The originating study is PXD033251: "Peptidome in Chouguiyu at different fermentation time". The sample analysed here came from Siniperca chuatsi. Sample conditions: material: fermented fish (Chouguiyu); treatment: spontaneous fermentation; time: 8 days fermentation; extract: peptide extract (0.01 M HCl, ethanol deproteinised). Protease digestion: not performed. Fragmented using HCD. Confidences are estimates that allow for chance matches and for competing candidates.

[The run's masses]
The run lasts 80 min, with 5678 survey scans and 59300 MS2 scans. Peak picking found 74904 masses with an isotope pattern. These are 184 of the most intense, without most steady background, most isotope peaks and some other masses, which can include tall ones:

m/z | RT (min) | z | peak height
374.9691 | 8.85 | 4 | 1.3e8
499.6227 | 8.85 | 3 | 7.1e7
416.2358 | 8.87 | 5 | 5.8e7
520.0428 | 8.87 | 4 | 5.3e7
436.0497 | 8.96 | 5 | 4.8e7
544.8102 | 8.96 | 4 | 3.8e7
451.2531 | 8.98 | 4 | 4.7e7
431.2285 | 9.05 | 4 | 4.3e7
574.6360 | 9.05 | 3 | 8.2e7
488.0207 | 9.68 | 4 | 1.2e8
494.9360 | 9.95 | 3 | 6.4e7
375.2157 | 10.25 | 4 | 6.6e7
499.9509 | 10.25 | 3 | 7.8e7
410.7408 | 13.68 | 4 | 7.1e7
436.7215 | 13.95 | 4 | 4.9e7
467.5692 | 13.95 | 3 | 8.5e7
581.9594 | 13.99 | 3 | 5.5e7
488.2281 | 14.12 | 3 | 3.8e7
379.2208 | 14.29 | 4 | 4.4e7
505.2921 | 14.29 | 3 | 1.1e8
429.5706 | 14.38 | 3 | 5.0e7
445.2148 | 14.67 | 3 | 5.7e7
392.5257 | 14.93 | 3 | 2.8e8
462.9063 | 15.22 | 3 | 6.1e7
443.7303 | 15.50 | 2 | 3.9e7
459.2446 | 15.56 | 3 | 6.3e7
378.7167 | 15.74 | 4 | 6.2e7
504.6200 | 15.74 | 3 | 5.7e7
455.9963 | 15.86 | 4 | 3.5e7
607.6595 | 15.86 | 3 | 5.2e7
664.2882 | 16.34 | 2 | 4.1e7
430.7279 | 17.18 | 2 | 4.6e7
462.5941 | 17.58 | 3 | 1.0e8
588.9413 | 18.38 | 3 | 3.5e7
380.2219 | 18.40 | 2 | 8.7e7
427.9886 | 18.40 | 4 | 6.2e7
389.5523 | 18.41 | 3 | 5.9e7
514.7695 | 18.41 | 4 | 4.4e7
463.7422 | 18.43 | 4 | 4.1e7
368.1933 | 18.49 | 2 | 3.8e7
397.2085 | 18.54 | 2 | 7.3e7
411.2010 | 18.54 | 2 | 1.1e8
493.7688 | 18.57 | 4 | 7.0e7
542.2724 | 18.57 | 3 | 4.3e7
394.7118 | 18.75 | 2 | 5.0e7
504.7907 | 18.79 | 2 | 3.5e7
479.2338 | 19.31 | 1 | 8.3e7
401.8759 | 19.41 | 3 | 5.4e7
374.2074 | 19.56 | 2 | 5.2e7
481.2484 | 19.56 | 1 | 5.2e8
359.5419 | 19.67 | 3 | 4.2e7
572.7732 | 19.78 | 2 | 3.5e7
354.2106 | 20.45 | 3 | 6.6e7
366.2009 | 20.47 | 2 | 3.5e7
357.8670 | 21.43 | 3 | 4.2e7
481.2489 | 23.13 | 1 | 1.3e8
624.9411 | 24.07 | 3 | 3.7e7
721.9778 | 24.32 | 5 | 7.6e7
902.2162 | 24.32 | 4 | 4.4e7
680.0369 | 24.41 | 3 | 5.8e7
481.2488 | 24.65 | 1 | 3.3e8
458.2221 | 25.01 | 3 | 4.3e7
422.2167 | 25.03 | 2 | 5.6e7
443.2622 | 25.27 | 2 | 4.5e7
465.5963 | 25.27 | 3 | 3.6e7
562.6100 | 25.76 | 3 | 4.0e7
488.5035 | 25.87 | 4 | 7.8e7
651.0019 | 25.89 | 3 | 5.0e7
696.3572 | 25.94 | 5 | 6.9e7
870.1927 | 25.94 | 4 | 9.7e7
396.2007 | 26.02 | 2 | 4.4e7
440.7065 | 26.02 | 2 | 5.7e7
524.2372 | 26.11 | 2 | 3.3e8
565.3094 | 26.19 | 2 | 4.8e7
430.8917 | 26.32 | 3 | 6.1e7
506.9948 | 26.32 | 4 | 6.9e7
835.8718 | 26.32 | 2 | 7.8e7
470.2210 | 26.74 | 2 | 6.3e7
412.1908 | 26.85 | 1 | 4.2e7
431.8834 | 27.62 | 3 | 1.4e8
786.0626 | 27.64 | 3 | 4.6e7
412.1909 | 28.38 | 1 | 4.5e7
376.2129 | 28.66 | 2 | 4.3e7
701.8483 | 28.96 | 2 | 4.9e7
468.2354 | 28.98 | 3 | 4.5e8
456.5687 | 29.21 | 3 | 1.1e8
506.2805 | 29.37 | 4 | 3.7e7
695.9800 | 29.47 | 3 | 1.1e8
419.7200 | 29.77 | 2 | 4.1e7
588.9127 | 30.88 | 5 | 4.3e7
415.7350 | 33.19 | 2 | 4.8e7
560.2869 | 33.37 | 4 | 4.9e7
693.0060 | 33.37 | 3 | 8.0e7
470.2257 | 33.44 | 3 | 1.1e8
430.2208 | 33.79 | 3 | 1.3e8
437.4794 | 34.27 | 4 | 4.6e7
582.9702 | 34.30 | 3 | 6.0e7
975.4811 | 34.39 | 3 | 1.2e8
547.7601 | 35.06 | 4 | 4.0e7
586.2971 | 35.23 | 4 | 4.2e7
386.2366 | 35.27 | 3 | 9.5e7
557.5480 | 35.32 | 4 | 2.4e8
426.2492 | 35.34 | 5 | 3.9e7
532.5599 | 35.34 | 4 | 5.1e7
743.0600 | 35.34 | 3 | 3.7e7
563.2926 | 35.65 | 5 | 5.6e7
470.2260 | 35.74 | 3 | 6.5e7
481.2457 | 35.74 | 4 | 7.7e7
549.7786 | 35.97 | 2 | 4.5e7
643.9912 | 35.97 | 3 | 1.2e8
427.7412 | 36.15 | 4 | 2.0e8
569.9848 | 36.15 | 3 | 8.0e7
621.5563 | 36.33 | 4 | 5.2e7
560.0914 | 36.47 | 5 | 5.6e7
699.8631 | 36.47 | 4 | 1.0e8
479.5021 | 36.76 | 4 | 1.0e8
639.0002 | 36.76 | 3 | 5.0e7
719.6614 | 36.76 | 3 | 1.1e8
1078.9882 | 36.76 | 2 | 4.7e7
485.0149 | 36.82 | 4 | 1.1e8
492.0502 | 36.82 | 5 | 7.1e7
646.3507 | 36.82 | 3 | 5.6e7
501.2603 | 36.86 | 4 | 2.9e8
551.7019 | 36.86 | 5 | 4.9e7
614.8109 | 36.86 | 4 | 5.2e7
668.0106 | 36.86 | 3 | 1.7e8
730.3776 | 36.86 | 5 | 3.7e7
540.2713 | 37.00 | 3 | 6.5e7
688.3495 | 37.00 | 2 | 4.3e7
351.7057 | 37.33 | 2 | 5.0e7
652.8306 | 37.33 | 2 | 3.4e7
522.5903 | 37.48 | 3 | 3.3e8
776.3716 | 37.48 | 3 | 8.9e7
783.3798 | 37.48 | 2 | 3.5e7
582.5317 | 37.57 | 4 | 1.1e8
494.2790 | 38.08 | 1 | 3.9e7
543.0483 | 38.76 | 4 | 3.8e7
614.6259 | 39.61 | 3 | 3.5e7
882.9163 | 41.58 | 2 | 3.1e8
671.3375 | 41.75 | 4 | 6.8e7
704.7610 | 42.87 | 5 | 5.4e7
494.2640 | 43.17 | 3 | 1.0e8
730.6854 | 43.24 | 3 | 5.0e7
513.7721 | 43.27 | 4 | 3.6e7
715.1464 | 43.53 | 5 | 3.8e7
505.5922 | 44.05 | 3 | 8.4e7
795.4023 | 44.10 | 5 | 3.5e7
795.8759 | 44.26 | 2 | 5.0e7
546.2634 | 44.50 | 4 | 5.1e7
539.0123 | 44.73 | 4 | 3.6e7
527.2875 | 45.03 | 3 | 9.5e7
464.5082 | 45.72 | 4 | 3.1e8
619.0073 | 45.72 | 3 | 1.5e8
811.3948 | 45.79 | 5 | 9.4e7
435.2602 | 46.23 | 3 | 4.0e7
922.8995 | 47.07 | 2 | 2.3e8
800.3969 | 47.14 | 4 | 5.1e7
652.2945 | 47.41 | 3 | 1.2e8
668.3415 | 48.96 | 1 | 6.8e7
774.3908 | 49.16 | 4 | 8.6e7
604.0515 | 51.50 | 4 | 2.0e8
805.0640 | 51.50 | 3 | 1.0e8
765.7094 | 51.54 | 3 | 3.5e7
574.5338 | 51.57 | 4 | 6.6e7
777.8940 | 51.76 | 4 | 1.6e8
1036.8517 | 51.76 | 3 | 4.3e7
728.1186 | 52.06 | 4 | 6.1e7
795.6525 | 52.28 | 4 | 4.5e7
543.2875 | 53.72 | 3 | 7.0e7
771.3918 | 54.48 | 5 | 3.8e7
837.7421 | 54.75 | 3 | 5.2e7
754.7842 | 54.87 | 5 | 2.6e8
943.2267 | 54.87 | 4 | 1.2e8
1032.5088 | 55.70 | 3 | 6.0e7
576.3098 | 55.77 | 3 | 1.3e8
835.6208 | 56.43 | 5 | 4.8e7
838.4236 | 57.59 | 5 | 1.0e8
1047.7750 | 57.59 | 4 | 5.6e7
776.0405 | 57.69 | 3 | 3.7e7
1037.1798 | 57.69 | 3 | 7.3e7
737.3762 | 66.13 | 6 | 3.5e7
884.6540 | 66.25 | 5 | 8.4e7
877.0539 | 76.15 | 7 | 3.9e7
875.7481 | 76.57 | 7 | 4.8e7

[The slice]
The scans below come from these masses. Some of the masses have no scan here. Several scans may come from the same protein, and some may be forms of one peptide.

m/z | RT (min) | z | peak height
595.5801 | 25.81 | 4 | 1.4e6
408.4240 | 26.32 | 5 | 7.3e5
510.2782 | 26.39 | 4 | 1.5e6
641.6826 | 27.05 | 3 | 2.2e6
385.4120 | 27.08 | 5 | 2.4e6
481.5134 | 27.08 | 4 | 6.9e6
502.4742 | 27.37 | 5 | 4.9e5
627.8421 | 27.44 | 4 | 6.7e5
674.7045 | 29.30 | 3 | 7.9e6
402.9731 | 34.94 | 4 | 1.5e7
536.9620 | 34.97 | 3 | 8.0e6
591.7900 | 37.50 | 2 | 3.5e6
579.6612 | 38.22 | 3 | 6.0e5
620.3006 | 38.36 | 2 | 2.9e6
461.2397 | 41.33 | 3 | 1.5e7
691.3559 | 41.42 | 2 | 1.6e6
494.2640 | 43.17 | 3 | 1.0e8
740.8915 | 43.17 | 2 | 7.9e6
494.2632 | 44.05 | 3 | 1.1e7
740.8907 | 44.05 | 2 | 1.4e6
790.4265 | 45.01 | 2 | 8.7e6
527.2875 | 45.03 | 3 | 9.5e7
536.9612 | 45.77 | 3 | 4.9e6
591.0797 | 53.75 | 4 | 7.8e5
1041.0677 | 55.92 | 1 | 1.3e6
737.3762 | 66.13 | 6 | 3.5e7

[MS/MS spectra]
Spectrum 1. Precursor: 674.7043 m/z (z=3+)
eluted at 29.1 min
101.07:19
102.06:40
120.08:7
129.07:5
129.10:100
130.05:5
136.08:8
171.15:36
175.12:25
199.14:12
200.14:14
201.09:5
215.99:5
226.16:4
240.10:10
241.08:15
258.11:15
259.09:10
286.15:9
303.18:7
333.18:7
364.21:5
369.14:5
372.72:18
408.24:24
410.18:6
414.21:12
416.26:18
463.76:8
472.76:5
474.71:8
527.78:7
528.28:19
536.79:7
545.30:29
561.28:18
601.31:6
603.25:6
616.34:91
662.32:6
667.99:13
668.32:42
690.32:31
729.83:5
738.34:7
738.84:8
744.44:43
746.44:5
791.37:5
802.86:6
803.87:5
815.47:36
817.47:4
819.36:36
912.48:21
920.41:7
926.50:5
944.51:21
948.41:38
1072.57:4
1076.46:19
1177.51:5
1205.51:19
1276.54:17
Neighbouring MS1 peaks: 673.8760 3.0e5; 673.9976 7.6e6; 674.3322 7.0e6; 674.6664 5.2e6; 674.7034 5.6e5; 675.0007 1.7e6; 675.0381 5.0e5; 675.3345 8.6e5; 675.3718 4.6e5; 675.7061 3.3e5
Labelled peaks:
y3+ +KEG	333.18
y16++	912.48
b2+ +VV	199.14
a2+	171.15
Imm-E	102.06
Imm-Y	136.08
Best candidate: VVDADEMYLKGKLVKKEG (confidence 0.60)
From: Fast skeletal muscle myosin heavy chain isoform 3 (G0YU50, Siniperca chuatsi), if the peptide is right
Probable second peptide in the scan: REQFEEEQEAKAELQR, charge 3, m/z 674.00; its peaks: y1+ 175.12, b2+ 286.15, y2+ 303.18, b3+ 414.21, y3+ 416.26, y4+ 545.30, b4+ 561.28, y5+ 616.34, b5+ 690.32, y6+ 744.44, y7+ 815.47, y8+ 944.51, b7+ 948.41, y9+ 1072.57, b8+ 1076.46, b9+ 1205.51, b10+ 1276.54

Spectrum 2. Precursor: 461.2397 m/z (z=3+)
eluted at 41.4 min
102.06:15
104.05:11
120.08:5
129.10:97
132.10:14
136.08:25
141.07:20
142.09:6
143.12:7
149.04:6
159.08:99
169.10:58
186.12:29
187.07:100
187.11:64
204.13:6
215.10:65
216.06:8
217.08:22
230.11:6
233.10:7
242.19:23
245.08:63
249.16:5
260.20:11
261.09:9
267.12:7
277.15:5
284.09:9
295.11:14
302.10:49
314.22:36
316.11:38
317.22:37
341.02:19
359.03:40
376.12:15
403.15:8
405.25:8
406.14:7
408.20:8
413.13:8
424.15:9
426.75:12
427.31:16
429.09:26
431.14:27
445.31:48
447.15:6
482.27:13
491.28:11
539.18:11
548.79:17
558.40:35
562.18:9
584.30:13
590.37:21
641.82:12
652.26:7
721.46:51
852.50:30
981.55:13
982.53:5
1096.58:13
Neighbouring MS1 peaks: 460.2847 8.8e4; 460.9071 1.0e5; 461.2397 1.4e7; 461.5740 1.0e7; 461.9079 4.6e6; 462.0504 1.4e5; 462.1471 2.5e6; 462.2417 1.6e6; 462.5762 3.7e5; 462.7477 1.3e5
Labelled peaks:
y1+ +L	132.10
y2+ +K	260.20
y3+ +G	317.22
y4+ +K	445.31
y5+ +L	558.40
y6+ +Y	721.46
y7+ +M	852.50
y7++	426.75
y8+ +E	981.55
y8++	491.28
y9+ +D	1096.58
y9++	548.79
y10++ +A	584.30
y11++ +D	641.82
b2+ +VD	215.10
y2-H2O+	242.19
y8-H2O++	482.27
a2+	187.11
internal DAD	302.10
internal KGK	314.22
internal ADE	316.11
internal DEM	376.12
internal YLK	405.25
internal EMY-H2O	406.14
internal MYL	408.20
internal EMY	424.15
internal DADE	431.14
internal ADEM	447.15
internal DEMY	539.18
Imm-E	102.06
Imm-M	104.05
Imm-Y	136.08
Best candidate: VDADEMYLKGKL (confidence 0.99)
From: Fast skeletal muscle myosin heavy chain isoform 3 (G0YU50, Siniperca chuatsi)

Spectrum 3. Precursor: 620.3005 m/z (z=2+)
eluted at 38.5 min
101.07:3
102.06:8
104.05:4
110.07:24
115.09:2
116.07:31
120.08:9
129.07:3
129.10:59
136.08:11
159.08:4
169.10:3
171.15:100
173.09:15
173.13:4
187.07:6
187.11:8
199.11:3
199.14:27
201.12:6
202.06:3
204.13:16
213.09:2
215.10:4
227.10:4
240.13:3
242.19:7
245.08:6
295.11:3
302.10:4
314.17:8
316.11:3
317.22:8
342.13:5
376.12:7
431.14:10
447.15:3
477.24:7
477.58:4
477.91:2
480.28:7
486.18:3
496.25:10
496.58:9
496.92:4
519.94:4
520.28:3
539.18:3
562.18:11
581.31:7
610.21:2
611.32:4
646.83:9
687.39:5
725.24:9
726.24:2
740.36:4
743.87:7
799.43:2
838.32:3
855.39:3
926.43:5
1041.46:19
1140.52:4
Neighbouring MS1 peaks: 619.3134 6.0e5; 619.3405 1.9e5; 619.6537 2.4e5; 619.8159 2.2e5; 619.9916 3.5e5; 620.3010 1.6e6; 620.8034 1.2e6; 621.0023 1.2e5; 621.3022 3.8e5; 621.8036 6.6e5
Labelled peaks:
y2+ +KG	204.13
y3+ +L	317.22
y4+ +Y	480.28
y5+ +M	611.32
y6+ +E	740.36
y7+ +D	855.39
y8+ +A	926.43
y9+ +D	1041.46
y10+ +V	1140.52
b2+ +VV	199.14
b3+ +D	314.17
y2-NH3+	187.11
a2+	171.15
internal DAD	302.10
internal ADE	316.11
internal DEM	376.12
internal DADE	431.14
internal ADEM	447.15
internal DEMY	539.18
Imm-E	102.06
Imm-M	104.05
Imm-Y	136.08
Best candidate: VVDADEMYLKG (confidence 0.99)
From: Fast skeletal muscle myosin heavy chain isoform 3 (G0YU50, Siniperca chuatsi)

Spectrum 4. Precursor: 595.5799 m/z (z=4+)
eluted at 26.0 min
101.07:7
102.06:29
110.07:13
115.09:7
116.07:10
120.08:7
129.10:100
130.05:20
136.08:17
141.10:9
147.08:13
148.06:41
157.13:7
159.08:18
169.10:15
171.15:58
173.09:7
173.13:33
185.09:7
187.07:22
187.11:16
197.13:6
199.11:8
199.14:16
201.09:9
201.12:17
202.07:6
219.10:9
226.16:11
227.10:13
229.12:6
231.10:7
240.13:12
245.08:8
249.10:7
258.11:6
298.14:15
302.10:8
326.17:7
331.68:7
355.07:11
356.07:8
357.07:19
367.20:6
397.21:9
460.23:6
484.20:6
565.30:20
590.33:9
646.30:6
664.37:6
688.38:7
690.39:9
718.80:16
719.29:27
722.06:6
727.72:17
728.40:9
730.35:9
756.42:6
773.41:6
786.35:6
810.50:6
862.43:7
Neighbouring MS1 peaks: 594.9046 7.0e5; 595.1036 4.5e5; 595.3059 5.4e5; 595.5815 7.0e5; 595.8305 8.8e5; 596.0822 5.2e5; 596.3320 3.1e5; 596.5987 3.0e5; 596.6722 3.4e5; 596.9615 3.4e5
Labelled peaks:
y7+	690.39
y15++	810.50
y20+++	727.72
b2+ +VV	199.14
y1-H2O+	102.06
y2-H2O+	173.09
b4-H2O+	367.20
a2+	171.15
Imm-Y	136.08
Best candidate: VVDADEMYLKGKLVKKEGGKAT (confidence 0.60)
From: Fast skeletal muscle myosin heavy chain isoform 3 (G0YU50, Siniperca chuatsi), if the peptide is right

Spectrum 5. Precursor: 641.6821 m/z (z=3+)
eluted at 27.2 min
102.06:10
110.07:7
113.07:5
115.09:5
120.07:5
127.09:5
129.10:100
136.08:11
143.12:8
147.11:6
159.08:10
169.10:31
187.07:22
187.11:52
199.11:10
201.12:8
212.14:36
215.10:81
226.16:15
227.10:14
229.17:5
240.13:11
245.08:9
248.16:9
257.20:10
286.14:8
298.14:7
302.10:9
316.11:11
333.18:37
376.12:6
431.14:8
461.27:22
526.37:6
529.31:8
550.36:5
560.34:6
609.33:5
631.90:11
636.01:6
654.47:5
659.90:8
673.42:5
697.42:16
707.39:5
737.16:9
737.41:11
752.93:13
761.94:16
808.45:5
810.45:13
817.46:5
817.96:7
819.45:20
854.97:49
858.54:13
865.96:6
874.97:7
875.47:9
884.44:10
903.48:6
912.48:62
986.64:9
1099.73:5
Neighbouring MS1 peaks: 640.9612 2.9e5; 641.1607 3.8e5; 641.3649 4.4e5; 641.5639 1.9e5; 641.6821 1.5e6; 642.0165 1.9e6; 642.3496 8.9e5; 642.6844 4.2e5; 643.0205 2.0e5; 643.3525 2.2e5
Compared with scan 2, this peptide measures about 541.33 Da heavier. Recurring here: that scan's b2+. Shifted by that mass, divided by the ion's charge: that scan's y1+ to 673.42 (y6+ here), y3+ to 858.54 (y8+ here), y4+ to 986.64 (y9+ here), y5+ to 1099.73 (y10+ here), y7++ to 697.42 (y12++ here).
Labelled peaks:
y3+ +KEG	333.18
y4+ +K	461.27
y5+ +V	560.34
y6+ +L	673.42
y8+ +GK	858.54
y9+ +K	986.64
y10+ +L	1099.73
y10++	550.36
y11++ +Y	631.90
y12++ +M	697.42
y13++ +E	761.94
y14++ +D	819.45
y15++ +A	854.97
y16++ +D	912.48
b2+ +VD	215.10
b3+ +A	286.14
y2-H2O+	187.07
y13-H2O++	752.93
y14-H2O++	810.45
y16-H2O++	903.48
a2+	187.11
p-NH3+++	636.01
internal DE	245.08
internal KK	257.20
internal DAD	302.10
internal ADE	316.11
internal DEM	376.12
internal DADE	431.14
Imm-E	102.06
Imm-Y	136.08
Best candidate: VDADEMYLKGKLVKKEG (confidence 0.99)
From: Fast skeletal muscle myosin heavy chain isoform 3 (G0YU50, Siniperca chuatsi)

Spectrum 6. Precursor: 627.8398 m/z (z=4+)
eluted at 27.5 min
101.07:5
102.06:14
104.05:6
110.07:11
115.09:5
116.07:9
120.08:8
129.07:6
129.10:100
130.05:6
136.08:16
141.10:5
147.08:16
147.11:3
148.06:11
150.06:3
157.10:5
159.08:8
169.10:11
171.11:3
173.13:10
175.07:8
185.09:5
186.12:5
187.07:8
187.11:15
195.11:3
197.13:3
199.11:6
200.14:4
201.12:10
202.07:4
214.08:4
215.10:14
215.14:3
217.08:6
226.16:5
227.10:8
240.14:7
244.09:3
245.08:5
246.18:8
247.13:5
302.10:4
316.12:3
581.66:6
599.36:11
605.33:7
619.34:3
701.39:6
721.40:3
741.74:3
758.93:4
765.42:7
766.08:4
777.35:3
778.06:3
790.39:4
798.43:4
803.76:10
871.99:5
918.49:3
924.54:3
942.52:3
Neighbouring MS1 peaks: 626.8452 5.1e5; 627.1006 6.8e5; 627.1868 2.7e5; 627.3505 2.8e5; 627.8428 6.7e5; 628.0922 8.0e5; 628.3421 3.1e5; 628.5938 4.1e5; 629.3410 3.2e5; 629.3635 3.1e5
Relative to scan 5, the neutral mass is about 585.31 Da heavier. Recurring here: that scan's b2+. Shifted by that mass, divided by the ion's charge: scan 5's y3+ to 918.49 (y9+ here), y11++ to 924.54 (y17++ here).
Labelled peaks:
y1+ +E	148.06
y2+ +V	247.13
y8+	790.39
y9+ +K	918.49
y17++	924.54
y20+++ +DEM	741.74
y21+++ +A	765.42
y22+++ +D	803.76
b2+ +VD	215.10
y1-H2O+	130.05
a2+	187.11
internal EGG	244.09
internal DAD	302.10
internal ADE	316.12
Imm-E	102.06
Imm-M	104.05
Imm-Y	136.08
Best candidate: VDADEMYLKGKLVKKEGGKATVE (confidence 0.90)
From: Fast skeletal muscle myosin heavy chain isoform 3 (G0YU50, Siniperca chuatsi)

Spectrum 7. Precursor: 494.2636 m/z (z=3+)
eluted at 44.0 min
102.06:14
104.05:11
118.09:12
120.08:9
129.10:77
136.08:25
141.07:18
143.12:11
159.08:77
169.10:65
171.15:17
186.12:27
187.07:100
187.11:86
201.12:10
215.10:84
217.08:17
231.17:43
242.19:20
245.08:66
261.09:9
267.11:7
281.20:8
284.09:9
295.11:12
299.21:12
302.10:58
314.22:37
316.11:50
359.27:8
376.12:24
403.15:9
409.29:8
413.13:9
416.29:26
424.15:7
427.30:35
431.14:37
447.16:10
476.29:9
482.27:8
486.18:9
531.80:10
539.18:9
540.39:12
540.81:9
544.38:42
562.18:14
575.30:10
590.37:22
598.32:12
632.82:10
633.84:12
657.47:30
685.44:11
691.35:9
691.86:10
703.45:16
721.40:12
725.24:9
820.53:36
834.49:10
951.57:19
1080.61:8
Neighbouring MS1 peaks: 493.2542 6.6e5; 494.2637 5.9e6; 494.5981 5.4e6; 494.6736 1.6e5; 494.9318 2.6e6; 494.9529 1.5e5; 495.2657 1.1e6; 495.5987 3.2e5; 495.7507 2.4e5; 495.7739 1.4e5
Against scan 2, this peptide measures about 99.07 Da heavier. Recurring here: that scan's b2+. Shifted by that mass: that scan's y1+ to 231.17 (y2+ here), y2+ to 359.27 (y3+ here), y3+ to 416.29 (y4+ here), y4+ to 544.38 (y5+ here), y5+ to 657.47 (y6+ here).
Labelled peaks:
y1+ +V	118.09
y2+ +L	231.17
y3+ +K	359.27
y4+ +G	416.29
y5+ +K	544.38
y6+ +L	657.47
y7+ +Y	820.53
y8+ +M	951.57
y8++	476.29
y9+ +E	1080.61
y9++	540.81
y10++ +D	598.32
y11++ +A	633.84
y12++ +D	691.35
b2+ +VD	215.10
y9-H2O++	531.80
a2+	187.11
internal LKG	299.21
internal DAD	302.10
internal KGK	314.22
internal ADE	316.11
internal DEM	376.12
internal EMY	424.15
internal LKGK	427.30
internal DADE	431.14
internal ADEM	447.16
internal DEMY	539.18
Imm-E	102.06
Imm-M	104.05
Imm-Y	136.08
y12++ isotope	691.86
Best candidate: VDADEMYLKGKLV (confidence 0.99)
From: Fast skeletal muscle myosin heavy chain isoform 3 (G0YU50, Siniperca chuatsi)

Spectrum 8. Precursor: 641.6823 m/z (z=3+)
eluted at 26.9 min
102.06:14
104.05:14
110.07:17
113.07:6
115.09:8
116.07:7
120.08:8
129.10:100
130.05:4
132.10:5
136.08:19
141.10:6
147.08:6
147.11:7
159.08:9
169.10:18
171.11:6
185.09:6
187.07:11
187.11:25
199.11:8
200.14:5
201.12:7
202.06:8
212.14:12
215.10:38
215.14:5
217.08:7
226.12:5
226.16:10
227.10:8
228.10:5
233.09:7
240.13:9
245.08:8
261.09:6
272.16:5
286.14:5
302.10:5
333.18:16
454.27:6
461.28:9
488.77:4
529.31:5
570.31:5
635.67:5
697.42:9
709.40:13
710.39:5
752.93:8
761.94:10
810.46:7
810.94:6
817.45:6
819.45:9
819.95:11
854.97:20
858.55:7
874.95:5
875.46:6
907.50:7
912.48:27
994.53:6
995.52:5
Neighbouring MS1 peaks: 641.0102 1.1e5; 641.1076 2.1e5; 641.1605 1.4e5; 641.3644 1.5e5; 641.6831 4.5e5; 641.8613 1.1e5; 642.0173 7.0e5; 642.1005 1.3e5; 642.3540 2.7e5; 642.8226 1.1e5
Same precursor as scan 5 and at about the same time. The peaks in common include that scan's y3+, y4+, y8+, y12++, y13++, y14++, y15++ and y16++.
Labelled peaks:
y3+ +KEG	333.18
y4+ +K	461.28
y8+	858.55
y12++	697.42
y13++ +E	761.94
y14++ +D	819.45
y15++ +A	854.97
y16++ +D	912.48
b2+ +VD	215.10
b3+ +A	286.14
y2-H2O+	187.07
y5-NH3++	272.16
y13-H2O++	752.93
y14-H2O++	810.46
y14-NH3++	810.94
a2+	187.11
p-H2O+++	635.67
internal DAD	302.10
Imm-E	102.06
Imm-M	104.05
Imm-Y	136.08
y14++ isotope	819.95
Best candidate: VDADEMYLKGKLVKKEG (confidence 0.99)
From: Fast skeletal muscle myosin heavy chain isoform 3 (G0YU50, Siniperca chuatsi)

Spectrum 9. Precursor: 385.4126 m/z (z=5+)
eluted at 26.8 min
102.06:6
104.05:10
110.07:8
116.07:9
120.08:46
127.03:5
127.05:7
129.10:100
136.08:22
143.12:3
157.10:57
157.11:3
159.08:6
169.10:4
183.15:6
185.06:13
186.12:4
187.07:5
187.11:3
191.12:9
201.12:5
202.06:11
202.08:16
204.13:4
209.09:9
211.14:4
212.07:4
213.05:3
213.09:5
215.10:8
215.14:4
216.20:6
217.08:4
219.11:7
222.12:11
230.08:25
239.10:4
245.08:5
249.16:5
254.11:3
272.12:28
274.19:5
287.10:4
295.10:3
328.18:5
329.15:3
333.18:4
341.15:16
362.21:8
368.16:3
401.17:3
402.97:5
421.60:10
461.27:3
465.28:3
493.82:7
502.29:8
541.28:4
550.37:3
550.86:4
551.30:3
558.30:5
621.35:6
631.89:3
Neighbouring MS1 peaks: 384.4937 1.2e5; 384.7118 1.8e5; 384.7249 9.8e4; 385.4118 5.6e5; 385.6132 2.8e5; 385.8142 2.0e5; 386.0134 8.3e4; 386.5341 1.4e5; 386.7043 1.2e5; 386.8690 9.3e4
The same neutral mass as scan 8, at another charge and at about the same time. Recurring here: scan 8's b2+, y3+ and y4+.
Labelled peaks:
y3+ +KEG	333.18
y4+ +K	461.27
y9++	493.82
y11++ +YL	631.89
y11+++	421.60
y12+++ +M	465.28
b2+ +VD	215.10
b4+ +AD	401.17
y2-H2O+	187.07
a2+	187.11
Imm-E	102.06
Imm-M	104.05
Imm-Y	136.08
Best candidate: VDADEMYLKGKLVKKEG (confidence 0.90)
From: Fast skeletal muscle myosin heavy chain isoform 3 (G0YU50, Siniperca chuatsi)

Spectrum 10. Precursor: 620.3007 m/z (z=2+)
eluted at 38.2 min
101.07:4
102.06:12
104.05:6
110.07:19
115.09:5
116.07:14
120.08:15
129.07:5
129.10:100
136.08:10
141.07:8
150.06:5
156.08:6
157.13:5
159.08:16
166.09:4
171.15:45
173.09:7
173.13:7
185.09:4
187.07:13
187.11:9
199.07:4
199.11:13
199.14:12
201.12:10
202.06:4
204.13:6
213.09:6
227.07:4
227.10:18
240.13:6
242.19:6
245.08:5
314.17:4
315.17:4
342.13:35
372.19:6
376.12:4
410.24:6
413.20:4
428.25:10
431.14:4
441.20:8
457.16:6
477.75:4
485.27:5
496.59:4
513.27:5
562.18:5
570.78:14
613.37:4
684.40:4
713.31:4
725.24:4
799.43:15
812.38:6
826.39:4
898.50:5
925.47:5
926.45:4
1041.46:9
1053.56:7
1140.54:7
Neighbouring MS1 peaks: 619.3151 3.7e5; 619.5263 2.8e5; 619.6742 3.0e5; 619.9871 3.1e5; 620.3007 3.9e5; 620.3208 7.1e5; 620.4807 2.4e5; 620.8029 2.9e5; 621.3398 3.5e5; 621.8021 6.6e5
Same precursor as scan 3 and at about the same time. The peaks in common include scan 3's b2+, b3+, y2+, y8+, y9+ and y10+.
Labelled peaks:
y2+ +KG	204.13
y8+	926.45
y9+ +D	1041.46
y10+ +V	1140.54
b2+ +VV	199.14
b3+ +D	314.17
y2-NH3+	187.11
a2+	171.15
Imm-E	102.06
Imm-M	104.05
Imm-Y	136.08
Best candidate: VVDADEMYLKG (confidence 0.90)
From: Fast skeletal muscle myosin heavy chain isoform 3 (G0YU50, Siniperca chuatsi)

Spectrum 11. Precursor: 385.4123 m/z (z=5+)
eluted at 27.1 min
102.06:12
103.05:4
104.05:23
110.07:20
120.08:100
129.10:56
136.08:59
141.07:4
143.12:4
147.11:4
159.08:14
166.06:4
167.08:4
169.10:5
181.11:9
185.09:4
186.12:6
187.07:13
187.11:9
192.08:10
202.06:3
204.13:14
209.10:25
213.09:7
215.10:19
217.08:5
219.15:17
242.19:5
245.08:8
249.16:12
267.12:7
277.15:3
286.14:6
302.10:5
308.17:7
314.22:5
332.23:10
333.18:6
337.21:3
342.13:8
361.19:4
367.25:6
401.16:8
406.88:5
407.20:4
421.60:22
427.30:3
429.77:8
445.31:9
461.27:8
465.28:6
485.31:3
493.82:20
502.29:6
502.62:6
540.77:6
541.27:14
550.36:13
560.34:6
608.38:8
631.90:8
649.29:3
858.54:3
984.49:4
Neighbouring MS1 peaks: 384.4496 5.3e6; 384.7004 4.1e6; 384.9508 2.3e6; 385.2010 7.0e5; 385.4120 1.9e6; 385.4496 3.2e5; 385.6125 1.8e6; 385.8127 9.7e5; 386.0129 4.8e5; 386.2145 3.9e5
Same neutral mass as scan 8, at another charge and at about the same time. Recurring here: that scan's b2+, b3+, y3+, y4+ and y8+.
Labelled peaks:
y3+ +KEG	333.18
y4+ +K	461.27
y5+ +V	560.34
y6++ +L	337.21
y8+ +GK	858.54
y8++	429.77
y9++ +K	493.82
y10++ +L	550.36
y10+++	367.25
y11++ +Y	631.90
y11+++	421.60
y12+++ +M	465.28
b2+ +VD	215.10
b3+ +A	286.14
b4+ +D	401.16
y2-H2O+	187.07
y9-NH3++	485.31
a2+	187.11
internal DAD	302.10
internal KGK	314.22
internal LKGK	427.30
Imm-E	102.06
Imm-M	104.05
Imm-Y	136.08
Best candidate: VDADEMYLKGKLVKKEG (confidence 0.99)
From: Fast skeletal muscle myosin heavy chain isoform 3 (G0YU50, Siniperca chuatsi)

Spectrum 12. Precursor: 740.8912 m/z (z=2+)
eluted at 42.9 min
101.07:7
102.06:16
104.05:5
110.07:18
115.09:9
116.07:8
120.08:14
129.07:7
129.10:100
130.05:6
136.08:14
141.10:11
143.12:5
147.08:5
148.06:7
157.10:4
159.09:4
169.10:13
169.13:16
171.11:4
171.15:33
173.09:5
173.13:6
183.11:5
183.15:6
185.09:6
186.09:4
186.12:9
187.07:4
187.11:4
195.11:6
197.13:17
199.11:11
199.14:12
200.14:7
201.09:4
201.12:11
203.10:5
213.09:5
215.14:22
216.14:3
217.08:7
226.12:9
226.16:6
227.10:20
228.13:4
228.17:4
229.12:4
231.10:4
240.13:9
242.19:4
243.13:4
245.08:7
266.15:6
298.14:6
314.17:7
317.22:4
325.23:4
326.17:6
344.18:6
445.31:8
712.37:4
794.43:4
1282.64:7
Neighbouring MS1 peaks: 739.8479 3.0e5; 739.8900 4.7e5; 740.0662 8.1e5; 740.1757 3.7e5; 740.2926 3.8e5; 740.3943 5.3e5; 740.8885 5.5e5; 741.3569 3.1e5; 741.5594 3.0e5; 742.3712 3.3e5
Compared with scan 2, the neutral mass is about 99.07 Da heavier. The peaks in common include scan 2's y3+ and y4+. Moved by the same mass: that scan's b2+ to 314.17 (b3+ here).
Labelled peaks:
y3+ +GKL	317.22
y4+ +K	445.31
y11+	1282.64
b2+ +VV	199.14
b3+ +D	314.17
y2-H2O+	242.19
a2+	171.15
Imm-E	102.06
Imm-M	104.05
Imm-Y	136.08
Best candidate: VVDADEMYLKGKL (confidence 0.90)
From: Fast skeletal muscle myosin heavy chain isoform 3 (G0YU50, Siniperca chuatsi)

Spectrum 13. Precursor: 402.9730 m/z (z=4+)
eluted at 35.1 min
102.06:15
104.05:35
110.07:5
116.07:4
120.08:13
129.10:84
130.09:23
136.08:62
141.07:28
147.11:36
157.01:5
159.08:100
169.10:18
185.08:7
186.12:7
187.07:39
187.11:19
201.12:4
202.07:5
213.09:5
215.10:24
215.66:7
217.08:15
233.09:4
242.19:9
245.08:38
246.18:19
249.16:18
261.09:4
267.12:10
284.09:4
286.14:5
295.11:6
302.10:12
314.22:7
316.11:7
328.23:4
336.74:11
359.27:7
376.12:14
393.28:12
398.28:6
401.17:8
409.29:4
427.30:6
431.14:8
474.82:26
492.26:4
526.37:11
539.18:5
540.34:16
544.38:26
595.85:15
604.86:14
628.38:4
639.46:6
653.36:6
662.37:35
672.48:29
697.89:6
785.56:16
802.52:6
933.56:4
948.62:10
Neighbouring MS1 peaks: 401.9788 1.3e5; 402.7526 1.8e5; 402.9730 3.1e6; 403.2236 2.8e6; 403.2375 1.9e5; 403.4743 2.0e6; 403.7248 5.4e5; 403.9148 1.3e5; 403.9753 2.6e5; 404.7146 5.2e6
Relative to scan 7, this peptide measures about 128.09 Da heavier. The peaks in common include scan 7's b2+. Moved by the same mass: that scan's y1+ to 246.18 (y2+ here), y2+ to 359.27 (y3+ here), y4+ to 544.38 (y5+ here), y5+ to 672.48 (y6+ here), y6+ to 785.56 (y7+ here).
Labelled peaks:
y1+ +K	147.11
y2+ +V	246.18
y3+ +L	359.27
y5+ +GK	544.38
y6+ +K	672.48
y6++	336.74
y7+ +L	785.56
y7++	393.28
y8+ +Y	948.62
y8++	474.82
y9++ +M	540.34
y10++ +E	604.86
y11++ +D	662.37
y12++ +A	697.89
b2+ +VD	215.10
b3+ +A	286.14
b4+ +D	401.17
y1-H2O+	129.10
y1-NH3+	130.09
y6-NH3++	328.23
y10-H2O++	595.85
y11-H2O++	653.36
a2+	187.11
internal DA-CO	159.08
internal KG	186.12
internal DA	187.07
internal DE-CO	217.08
internal EM-CO	233.09
internal LK	242.19
internal DE	245.08
internal EM	261.09
internal MY-CO	267.12
internal MY	295.11
internal DAD	302.10
internal KGK	314.22
internal ADE	316.11
internal DEM	376.12
internal GKLV	398.28
internal LKGK	427.30
internal DADE	431.14
internal DEMY	539.18
Imm-E	102.06
Imm-M	104.05
Imm-Y	136.08
Best candidate: VDADEMYLKGKLVK (confidence 0.99)
From: Fast skeletal muscle myosin heavy chain isoform 3 (G0YU50, Siniperca chuatsi)

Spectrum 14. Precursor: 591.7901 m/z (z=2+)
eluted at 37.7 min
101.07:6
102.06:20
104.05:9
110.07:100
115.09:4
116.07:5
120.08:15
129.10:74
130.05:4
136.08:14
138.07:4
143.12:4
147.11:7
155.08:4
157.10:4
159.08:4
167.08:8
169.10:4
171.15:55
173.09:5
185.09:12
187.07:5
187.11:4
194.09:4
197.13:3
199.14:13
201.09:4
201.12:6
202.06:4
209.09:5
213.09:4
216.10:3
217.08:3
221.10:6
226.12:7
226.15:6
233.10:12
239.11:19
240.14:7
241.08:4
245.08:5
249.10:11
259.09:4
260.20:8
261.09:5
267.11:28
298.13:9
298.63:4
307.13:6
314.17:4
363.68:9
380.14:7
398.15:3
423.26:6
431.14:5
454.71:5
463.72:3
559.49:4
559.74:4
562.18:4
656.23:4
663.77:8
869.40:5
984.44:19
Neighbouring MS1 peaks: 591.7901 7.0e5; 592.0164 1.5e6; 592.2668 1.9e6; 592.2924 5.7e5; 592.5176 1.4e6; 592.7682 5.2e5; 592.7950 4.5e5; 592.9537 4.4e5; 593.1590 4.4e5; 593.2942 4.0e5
Relative to scan 3, the neutral mass is about 57.02 Da lighter. The peaks in common include that scan's b2+ and b3+. Moved by the same mass: scan 3's y2+ to 147.11 (y1+ here), y3+ to 260.20 (y2+ here), y4+ to 423.26 (y3+ here), y8+ to 869.40 (y7+ here), y9+ to 984.44 (y8+ here).
Labelled peaks:
y1+ +K	147.11
y2+ +L	260.20
y3+ +Y	423.26
y7+	869.40
y8+ +D	984.44
b2+ +VV	199.14
b3+ +D	314.17
y1-H2O+	129.10
a2+	171.15
internal DADE	431.14
Imm-E	102.06
Imm-M	104.05
Imm-Y	136.08
Best candidate: VVDADEMYLK (confidence 0.99)
From: Fast skeletal muscle myosin heavy chain isoform 3 (G0YU50, Siniperca chuatsi)

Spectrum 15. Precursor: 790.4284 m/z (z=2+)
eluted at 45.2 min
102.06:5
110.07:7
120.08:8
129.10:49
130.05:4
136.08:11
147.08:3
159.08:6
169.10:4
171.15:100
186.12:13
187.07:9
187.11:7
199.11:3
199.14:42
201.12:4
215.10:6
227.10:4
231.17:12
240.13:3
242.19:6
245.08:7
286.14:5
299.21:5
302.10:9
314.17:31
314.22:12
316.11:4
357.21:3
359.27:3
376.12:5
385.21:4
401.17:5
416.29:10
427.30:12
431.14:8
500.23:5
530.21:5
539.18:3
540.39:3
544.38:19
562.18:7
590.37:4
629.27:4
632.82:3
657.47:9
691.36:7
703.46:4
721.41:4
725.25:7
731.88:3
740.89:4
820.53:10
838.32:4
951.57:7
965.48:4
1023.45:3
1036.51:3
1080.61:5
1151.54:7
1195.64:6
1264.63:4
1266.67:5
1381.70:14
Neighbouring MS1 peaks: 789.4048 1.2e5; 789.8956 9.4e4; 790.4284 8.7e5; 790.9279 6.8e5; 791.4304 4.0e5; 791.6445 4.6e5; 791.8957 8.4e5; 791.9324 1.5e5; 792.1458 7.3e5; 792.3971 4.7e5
Relative to scan 7, the neutral mass is about 99.07 Da heavier. Recurring here: scan 7's y3+, y4+, y5+, y6+, y7+, y8+, y9+ and y12++. Shifted by that mass: that scan's b2+ to 314.17 (b3+ here).
Labelled peaks:
y2+ +LV	231.17
y3+ +K	359.27
y4+ +G	416.29
y5+ +K	544.38
y6+ +L	657.47
y7+ +Y	820.53
y8+ +M	951.57
y9+ +E	1080.61
y10+ +D	1195.64
y11+ +A	1266.67
y12+ +D	1381.70
y12++	691.36
y13++ +V	740.89
b2+ +VV	199.14
b3+ +D	314.17
b4+ +A	385.21
b5+ +D	500.23
b6+ +E	629.27
b13++	731.88
a2+	171.15
a4+	357.21
internal DA-CO	159.08
internal KG	186.12
internal DA	187.07
internal VD-CO	187.11
internal VD	215.10
internal LK	242.19
internal DE	245.08
internal VDA	286.14
internal LKG	299.21
internal DAD	302.10
internal KGK	314.22
internal ADE	316.11
internal DEM	376.12
internal VDAD	401.17
internal LKGK	427.30
internal DADE	431.14
internal DEMY	539.18
Imm-E	102.06
Imm-Y	136.08
Best candidate: VVDADEMYLKGKLV (confidence 0.99)
From: Fast skeletal muscle myosin heavy chain isoform 3 (G0YU50, Siniperca chuatsi)

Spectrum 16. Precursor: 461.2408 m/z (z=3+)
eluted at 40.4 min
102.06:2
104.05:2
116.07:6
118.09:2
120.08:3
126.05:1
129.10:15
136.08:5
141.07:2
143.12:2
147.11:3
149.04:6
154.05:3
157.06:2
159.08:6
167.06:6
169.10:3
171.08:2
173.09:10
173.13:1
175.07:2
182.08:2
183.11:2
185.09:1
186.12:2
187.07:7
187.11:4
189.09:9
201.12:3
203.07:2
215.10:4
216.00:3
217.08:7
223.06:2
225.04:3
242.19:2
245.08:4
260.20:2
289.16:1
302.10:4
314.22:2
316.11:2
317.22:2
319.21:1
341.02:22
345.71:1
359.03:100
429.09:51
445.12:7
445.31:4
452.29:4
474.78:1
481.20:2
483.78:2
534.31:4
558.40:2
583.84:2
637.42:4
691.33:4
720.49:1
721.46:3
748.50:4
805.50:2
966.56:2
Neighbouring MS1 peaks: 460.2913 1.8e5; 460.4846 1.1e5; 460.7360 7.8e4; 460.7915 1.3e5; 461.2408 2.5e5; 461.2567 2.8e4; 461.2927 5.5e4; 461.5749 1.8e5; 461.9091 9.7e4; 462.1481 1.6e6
Same precursor as scan 2. The peaks in common include that scan's b2+, y2+, y3+, y4+, y5+ and y6+.
Labelled peaks:
y2+ +KL	260.20
y3+ +G	317.22
y4+ +K	445.31
y5+ +L	558.40
y6+ +Y	721.46
b2+ +VD	215.10
y2-H2O+	242.19
a2+	187.11
Imm-E	102.06
Imm-M	104.05
Imm-Y	136.08
Best candidate: VDADEMYLKGKL (confidence 0.90)
From: Fast skeletal muscle myosin heavy chain isoform 3 (G0YU50, Siniperca chuatsi)

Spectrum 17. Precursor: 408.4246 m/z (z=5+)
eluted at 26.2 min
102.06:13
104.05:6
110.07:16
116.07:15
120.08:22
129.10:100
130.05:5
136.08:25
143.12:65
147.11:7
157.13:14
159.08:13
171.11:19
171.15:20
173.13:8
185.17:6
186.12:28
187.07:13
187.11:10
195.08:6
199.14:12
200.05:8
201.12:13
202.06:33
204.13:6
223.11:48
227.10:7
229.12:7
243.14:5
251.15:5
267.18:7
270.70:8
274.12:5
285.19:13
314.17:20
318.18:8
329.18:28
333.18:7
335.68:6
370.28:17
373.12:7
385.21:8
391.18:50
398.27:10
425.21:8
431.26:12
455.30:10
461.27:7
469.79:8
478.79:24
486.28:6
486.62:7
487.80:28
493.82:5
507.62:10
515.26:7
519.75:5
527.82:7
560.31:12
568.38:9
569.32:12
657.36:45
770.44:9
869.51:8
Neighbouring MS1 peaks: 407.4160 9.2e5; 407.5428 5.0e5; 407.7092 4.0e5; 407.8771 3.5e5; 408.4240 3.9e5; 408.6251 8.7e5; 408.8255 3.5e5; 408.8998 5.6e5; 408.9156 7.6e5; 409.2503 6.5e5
Against scan 9, the neutral mass is about 115.06 Da heavier. The peaks in common include scan 9's y3+, y4+ and y9++.
Labelled peaks:
y3+ +KEG	333.18
y4+ +K	461.27
y9++	493.82
b2+ +VV	199.14
b3+ +D	314.17
b4+ +A	385.21
y2-H2O+	187.07
a2+	171.15
Imm-E	102.06
Imm-M	104.05
Imm-Y	136.08
Best candidate: VVDADEM(ox)YLKGKLVKKEG (confidence 0.90)
From: Fast skeletal muscle myosin heavy chain isoform 3 (G0YU50, Siniperca chuatsi)
Probable second peptide in the scan: AVGKVIPELNGK, charge 3, m/z 408.91; its peaks: y1+ 147.11, b2+ 171.11, y2+ 204.13, y3+ 318.18, y4+ 431.26, b5+ 455.30, b6+ 568.38, y6+ 657.36, y7+ 770.44, y8+ 869.51

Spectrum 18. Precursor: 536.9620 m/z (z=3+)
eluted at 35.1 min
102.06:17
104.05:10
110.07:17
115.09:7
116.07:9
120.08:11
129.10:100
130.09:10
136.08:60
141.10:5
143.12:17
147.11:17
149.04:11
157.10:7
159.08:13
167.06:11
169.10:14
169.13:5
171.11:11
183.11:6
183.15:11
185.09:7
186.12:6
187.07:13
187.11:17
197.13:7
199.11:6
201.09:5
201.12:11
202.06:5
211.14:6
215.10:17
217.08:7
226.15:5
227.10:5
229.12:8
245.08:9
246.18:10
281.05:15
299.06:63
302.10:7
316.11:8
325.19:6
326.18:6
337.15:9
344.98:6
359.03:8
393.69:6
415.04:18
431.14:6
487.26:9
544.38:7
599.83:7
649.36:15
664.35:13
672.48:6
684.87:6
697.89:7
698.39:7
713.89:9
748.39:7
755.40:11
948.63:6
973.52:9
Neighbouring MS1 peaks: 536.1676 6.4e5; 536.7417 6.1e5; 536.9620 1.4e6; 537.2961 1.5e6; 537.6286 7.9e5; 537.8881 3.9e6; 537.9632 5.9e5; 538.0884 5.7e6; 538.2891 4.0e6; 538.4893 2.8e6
The same neutral mass as scan 13, in a different charge state and at about the same time. Recurring here: that scan's b2+, y1+, y2+, y5+, y6+, y8+ and y12++.
Labelled peaks:
y1+ +K	147.11
y2+ +V	246.18
y5+ +GKL	544.38
y6+ +K	672.48
y8+ +YL	948.63
y12++	697.89
y13++ +D	755.40
b2+ +VD	215.10
y1-H2O+	129.10
y1-NH3+	130.09
a2+	187.11
internal DAD	302.10
internal ADE	316.11
internal DADE	431.14
Imm-E	102.06
Imm-M	104.05
Imm-Y	136.08
y12++ isotope	698.39
Best candidate: VDADEMYLKGKLVK (confidence 0.99)
From: Fast skeletal muscle myosin heavy chain isoform 3 (G0YU50, Siniperca chuatsi)

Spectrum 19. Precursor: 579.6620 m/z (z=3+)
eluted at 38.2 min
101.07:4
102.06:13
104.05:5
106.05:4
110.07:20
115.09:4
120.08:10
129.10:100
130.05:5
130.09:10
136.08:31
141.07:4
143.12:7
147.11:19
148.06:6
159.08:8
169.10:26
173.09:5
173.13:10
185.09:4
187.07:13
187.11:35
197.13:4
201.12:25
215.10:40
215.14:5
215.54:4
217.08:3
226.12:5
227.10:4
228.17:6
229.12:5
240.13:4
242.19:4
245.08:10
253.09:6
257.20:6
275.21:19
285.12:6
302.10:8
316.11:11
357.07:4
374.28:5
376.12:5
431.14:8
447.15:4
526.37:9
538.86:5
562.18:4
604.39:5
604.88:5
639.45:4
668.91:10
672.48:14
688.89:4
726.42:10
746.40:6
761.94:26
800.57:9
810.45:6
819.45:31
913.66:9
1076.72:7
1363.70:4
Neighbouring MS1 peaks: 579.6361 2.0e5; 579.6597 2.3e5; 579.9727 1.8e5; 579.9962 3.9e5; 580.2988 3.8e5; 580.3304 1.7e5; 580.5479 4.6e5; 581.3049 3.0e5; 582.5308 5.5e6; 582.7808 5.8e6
Compared with scan 18, this peptide measures about 128.10 Da heavier. Recurring here: that scan's b2+ and y1+. Shifted by that mass, divided by the ion's charge: that scan's y2+ to 374.28 (y3+ here), y5+ to 672.48 (y6+ here), y6+ to 800.57 (y7+ here), y8+ to 1076.72 (y9+ here), y12++ to 761.94 (y13++ here).
Labelled peaks:
y1+ +K	147.11
y2+ +K	275.21
y3+ +V	374.28
y6+ +GKL	672.48
y7+ +K	800.57
y8+ +L	913.66
y9+ +Y	1076.72
y9++	538.86
y11++ +EM	668.91
y12++ +D	726.42
y13++ +A	761.94
y14++ +D	819.45
b2+ +VD	215.10
b12+	1363.70
y1-H2O+	129.10
y1-NH3+	130.09
y2-H2O+	257.20
y14-H2O++	810.45
a2+	187.11
internal DA-CO	159.08
internal DA	187.07
internal DE-CO	217.08
internal VK	228.17
internal LK	242.19
internal DE	245.08
internal DAD	302.10
internal ADE	316.11
internal DEM	376.12
internal DADE	431.14
internal ADEM	447.15
Imm-E	102.06
Imm-M	104.05
Imm-Y	136.08
Best candidate: VDADEMYLKGKLVKK (confidence 0.99)
From: Fast skeletal muscle myosin heavy chain isoform 3 (G0YU50, Siniperca chuatsi)

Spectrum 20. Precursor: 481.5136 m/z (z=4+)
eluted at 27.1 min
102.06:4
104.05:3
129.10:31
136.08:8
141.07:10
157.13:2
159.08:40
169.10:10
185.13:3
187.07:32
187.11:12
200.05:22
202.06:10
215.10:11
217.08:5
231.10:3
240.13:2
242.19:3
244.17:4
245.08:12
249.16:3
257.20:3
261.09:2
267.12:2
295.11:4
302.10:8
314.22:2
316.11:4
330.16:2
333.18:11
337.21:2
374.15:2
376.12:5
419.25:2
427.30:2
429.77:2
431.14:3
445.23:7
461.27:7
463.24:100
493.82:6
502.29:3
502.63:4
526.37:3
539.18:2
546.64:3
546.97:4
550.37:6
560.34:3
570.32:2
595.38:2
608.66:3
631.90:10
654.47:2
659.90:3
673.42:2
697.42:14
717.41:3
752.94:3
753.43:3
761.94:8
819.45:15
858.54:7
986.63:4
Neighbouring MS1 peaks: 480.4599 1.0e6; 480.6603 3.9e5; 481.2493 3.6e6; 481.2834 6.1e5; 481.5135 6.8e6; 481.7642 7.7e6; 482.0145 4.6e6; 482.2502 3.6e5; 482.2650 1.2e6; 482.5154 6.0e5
Same neutral mass as scan 11, in a different charge state and at about the same time. The peaks in common include scan 11's y4+, y5+, y6++, y8+, y8++, y9++, y10++ and y11++.
Labelled peaks:
y3+ +KEG	333.18
y4+ +K	461.27
y5+ +V	560.34
y6+ +L	673.42
y6++	337.21
y8+ +GK	858.54
y8++	429.77
y9+ +K	986.63
y9++	493.82
y10++ +L	550.37
y11++ +Y	631.90
y12++ +M	697.42
y13++ +E	761.94
y14++ +D	819.45
y14+++	546.64
y15+++ +A	570.32
y16+++ +D	608.66
b2+ +VD	215.10
y2-H2O+	187.07
a2+	187.11
internal DAD	302.10
internal KGK	314.22
internal ADE	316.11
internal DEM	376.12
internal LKGK	427.30
internal DADE	431.14
internal DEMY	539.18
Imm-E	102.06
Imm-M	104.05
Imm-Y	136.08
y14+++ isotope	546.97
Best candidate: VDADEMYLKGKLVKKEG (confidence 0.99)
From: Fast skeletal muscle myosin heavy chain isoform 3 (G0YU50, Siniperca chuatsi)

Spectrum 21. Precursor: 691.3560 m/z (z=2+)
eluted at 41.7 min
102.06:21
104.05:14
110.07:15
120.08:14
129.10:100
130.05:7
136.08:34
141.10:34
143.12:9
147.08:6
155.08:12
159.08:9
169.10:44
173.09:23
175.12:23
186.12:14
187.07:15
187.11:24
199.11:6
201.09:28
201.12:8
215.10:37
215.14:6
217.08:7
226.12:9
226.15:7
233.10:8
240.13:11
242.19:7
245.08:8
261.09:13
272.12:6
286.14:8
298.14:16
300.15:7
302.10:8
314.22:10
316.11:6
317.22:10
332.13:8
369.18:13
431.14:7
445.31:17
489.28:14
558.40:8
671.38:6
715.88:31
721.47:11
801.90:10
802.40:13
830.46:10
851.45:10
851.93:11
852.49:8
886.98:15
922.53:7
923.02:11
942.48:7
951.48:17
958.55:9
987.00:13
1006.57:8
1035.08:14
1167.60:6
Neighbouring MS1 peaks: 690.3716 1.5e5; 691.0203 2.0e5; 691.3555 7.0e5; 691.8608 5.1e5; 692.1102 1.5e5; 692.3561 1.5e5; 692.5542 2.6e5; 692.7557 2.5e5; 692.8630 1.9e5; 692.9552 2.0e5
Same neutral mass as scan 2, at another charge and at about the same time. The peaks in common include scan 2's b2+, y3+, y4+, y5+, y6+ and y7+.
Labelled peaks:
y3+ +GKL	317.22
y4+ +K	445.31
y5+ +L	558.40
y6+ +Y	721.47
y7+ +M	852.49
y10+ +ADE	1167.60
b2+ +VD	215.10
b3+ +A	286.14
y2-H2O+	242.19
a2+	187.11
Imm-E	102.06
Imm-M	104.05
Imm-Y	136.08
Best candidate: VDADEMYLKGKL (confidence 0.99)
From: Fast skeletal muscle myosin heavy chain isoform 3 (G0YU50, Siniperca chuatsi)

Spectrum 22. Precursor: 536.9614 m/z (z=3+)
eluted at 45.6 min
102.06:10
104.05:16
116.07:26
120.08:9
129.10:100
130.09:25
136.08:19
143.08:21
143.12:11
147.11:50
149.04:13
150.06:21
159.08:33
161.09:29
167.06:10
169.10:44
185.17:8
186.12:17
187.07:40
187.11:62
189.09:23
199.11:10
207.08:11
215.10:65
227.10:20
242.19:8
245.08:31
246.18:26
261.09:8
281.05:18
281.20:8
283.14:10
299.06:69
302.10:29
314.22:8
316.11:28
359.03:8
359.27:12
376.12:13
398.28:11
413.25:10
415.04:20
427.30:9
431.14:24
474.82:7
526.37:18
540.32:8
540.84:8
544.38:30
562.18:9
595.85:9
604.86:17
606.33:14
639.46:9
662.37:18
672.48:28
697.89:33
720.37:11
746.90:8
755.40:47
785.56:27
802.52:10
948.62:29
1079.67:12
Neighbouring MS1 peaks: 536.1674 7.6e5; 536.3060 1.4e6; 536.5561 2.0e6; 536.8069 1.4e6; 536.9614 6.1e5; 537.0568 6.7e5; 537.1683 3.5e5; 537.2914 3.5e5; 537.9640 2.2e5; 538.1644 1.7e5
Same neutral mass as scan 13, in a different charge state, but 10 min later. The peaks in common include that scan's y5+, y6+, y7+, y8+, y8++, y10++, y11++ and y12++.
Labelled peaks:
y1+ +K	147.11
y2+ +V	246.18
y3+ +L	359.27
y5+ +GK	544.38
y6+ +K	672.48
y7+ +L	785.56
y8+ +Y	948.62
y8++	474.82
y9+ +M	1079.67
y10++ +E	604.86
y11++ +D	662.37
y12++ +A	697.89
y13++ +D	755.40
b2+ +VD	215.10
y1-H2O+	129.10
y1-NH3+	130.09
y10-H2O++	595.85
y13-NH3++	746.90
a2+	187.11
internal DAD	302.10
internal KGK	314.22
internal ADE	316.11
internal DEM	376.12
internal GKLV	398.28
internal LKGK	427.30
internal DADE	431.14
Imm-E	102.06
Imm-M	104.05
Imm-Y	136.08
Best candidate: VDADEMYLKGKLVK (confidence 0.99)
From: Fast skeletal muscle myosin heavy chain isoform 3 (G0YU50, Siniperca chuatsi)

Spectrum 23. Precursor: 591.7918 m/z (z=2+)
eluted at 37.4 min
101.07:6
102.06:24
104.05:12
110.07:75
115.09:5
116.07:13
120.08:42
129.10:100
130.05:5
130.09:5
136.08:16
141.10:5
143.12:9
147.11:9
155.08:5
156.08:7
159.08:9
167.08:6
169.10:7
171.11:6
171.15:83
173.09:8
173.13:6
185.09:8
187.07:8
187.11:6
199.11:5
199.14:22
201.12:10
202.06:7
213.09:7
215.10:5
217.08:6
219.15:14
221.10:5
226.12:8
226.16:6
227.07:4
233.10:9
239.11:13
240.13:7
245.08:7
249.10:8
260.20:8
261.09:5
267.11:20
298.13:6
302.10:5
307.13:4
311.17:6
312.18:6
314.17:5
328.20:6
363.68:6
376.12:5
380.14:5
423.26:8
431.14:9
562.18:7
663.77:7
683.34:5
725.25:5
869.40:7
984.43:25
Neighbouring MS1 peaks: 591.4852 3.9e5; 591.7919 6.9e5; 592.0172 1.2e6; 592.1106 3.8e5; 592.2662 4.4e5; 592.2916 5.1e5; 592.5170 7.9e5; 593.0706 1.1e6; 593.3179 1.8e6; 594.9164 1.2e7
Same precursor as scan 14 and at about the same time. The peaks in common include scan 14's b2+, b3+, y1+, y2+, y3+, y7+ and y8+.
Labelled peaks:
y1+ +K	147.11
y2+ +L	260.20
y3+ +Y	423.26
y5+ +EM	683.34
y7+ +AD	869.40
y8+ +D	984.43
b2+ +VV	199.14
b3+ +D	314.17
y1-H2O+	129.10
y1-NH3+	130.09
a2+	171.15
internal DAD	302.10
internal DEM	376.12
internal DADE	431.14
Imm-E	102.06
Imm-M	104.05
Imm-Y	136.08
Best candidate: VVDADEMYLK (confidence 0.99)
From: Fast skeletal muscle myosin heavy chain isoform 3 (G0YU50, Siniperca chuatsi)

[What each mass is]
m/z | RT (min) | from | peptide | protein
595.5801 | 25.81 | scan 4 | VVDADEMYLKGKLVKKEGGKAT (uncertain) | Fast skeletal muscle myosin heavy chain isoform 3 (G0YU50), if the peptide is right
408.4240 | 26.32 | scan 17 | VVDADEM(ox)YLKGKLVKKEG | Fast skeletal muscle myosin heavy chain isoform 3 (G0YU50)
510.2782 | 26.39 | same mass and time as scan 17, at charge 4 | VVDADEM(ox)YLKGKLVKKEG | Fast skeletal muscle myosin heavy chain isoform 3 (G0YU50)
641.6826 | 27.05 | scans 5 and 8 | VDADEMYLKGKLVKKEG | Fast skeletal muscle myosin heavy chain isoform 3 (G0YU50)
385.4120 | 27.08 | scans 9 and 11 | VDADEMYLKGKLVKKEG | Fast skeletal muscle myosin heavy chain isoform 3 (G0YU50)
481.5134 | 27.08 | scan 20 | VDADEMYLKGKLVKKEG | Fast skeletal muscle myosin heavy chain isoform 3 (G0YU50)
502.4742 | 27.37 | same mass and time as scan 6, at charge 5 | VDADEMYLKGKLVKKEGGKATVE | Fast skeletal muscle myosin heavy chain isoform 3 (G0YU50)
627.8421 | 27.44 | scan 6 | VDADEMYLKGKLVKKEGGKATVE | Fast skeletal muscle myosin heavy chain isoform 3 (G0YU50)
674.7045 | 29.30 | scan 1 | VVDADEMYLKGKLVKKEG (uncertain) | Fast skeletal muscle myosin heavy chain isoform 3 (G0YU50), if the peptide is right
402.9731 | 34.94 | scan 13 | VDADEMYLKGKLVK | Fast skeletal muscle myosin heavy chain isoform 3 (G0YU50)
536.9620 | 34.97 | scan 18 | VDADEMYLKGKLVK | Fast skeletal muscle myosin heavy chain isoform 3 (G0YU50)
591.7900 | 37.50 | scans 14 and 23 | VVDADEMYLK | Fast skeletal muscle myosin heavy chain isoform 3 (G0YU50)
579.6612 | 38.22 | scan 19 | VDADEMYLKGKLVKK | Fast skeletal muscle myosin heavy chain isoform 3 (G0YU50)
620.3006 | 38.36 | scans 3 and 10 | VVDADEMYLKG | Fast skeletal muscle myosin heavy chain isoform 3 (G0YU50)
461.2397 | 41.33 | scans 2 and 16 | VDADEMYLKGKL | Fast skeletal muscle myosin heavy chain isoform 3 (G0YU50)
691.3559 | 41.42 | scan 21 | VDADEMYLKGKL | Fast skeletal muscle myosin heavy chain isoform 3 (G0YU50)
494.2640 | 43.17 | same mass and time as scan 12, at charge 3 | VVDADEMYLKGKL | Fast skeletal muscle myosin heavy chain isoform 3 (G0YU50)
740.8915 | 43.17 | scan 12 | VVDADEMYLKGKL | Fast skeletal muscle myosin heavy chain isoform 3 (G0YU50)
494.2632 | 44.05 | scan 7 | VDADEMYLKGKLV | Fast skeletal muscle myosin heavy chain isoform 3 (G0YU50)
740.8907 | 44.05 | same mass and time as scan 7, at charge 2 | VDADEMYLKGKLV | Fast skeletal muscle myosin heavy chain isoform 3 (G0YU50)
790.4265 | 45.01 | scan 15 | VVDADEMYLKGKLV | Fast skeletal muscle myosin heavy chain isoform 3 (G0YU50)
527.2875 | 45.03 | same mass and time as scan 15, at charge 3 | VVDADEMYLKGKLV | Fast skeletal muscle myosin heavy chain isoform 3 (G0YU50)
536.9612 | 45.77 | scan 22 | VDADEMYLKGKLVK | Fast skeletal muscle myosin heavy chain isoform 3 (G0YU50)
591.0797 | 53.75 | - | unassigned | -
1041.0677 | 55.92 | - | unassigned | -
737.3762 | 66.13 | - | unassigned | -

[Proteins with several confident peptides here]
- Scans 2, 3, 5, 6, 7, 8, 9, 10, 11, 12, 13, 14, 15, 16, 17, 18, 19, 20, 21, 22 and 23: 11 peptides of Fast skeletal muscle myosin heavy chain isoform 3 (G0YU50, Siniperca chuatsi). These scans cover residues 40-63 of its 1937 residues. Scans 1 and 4 may belong here too.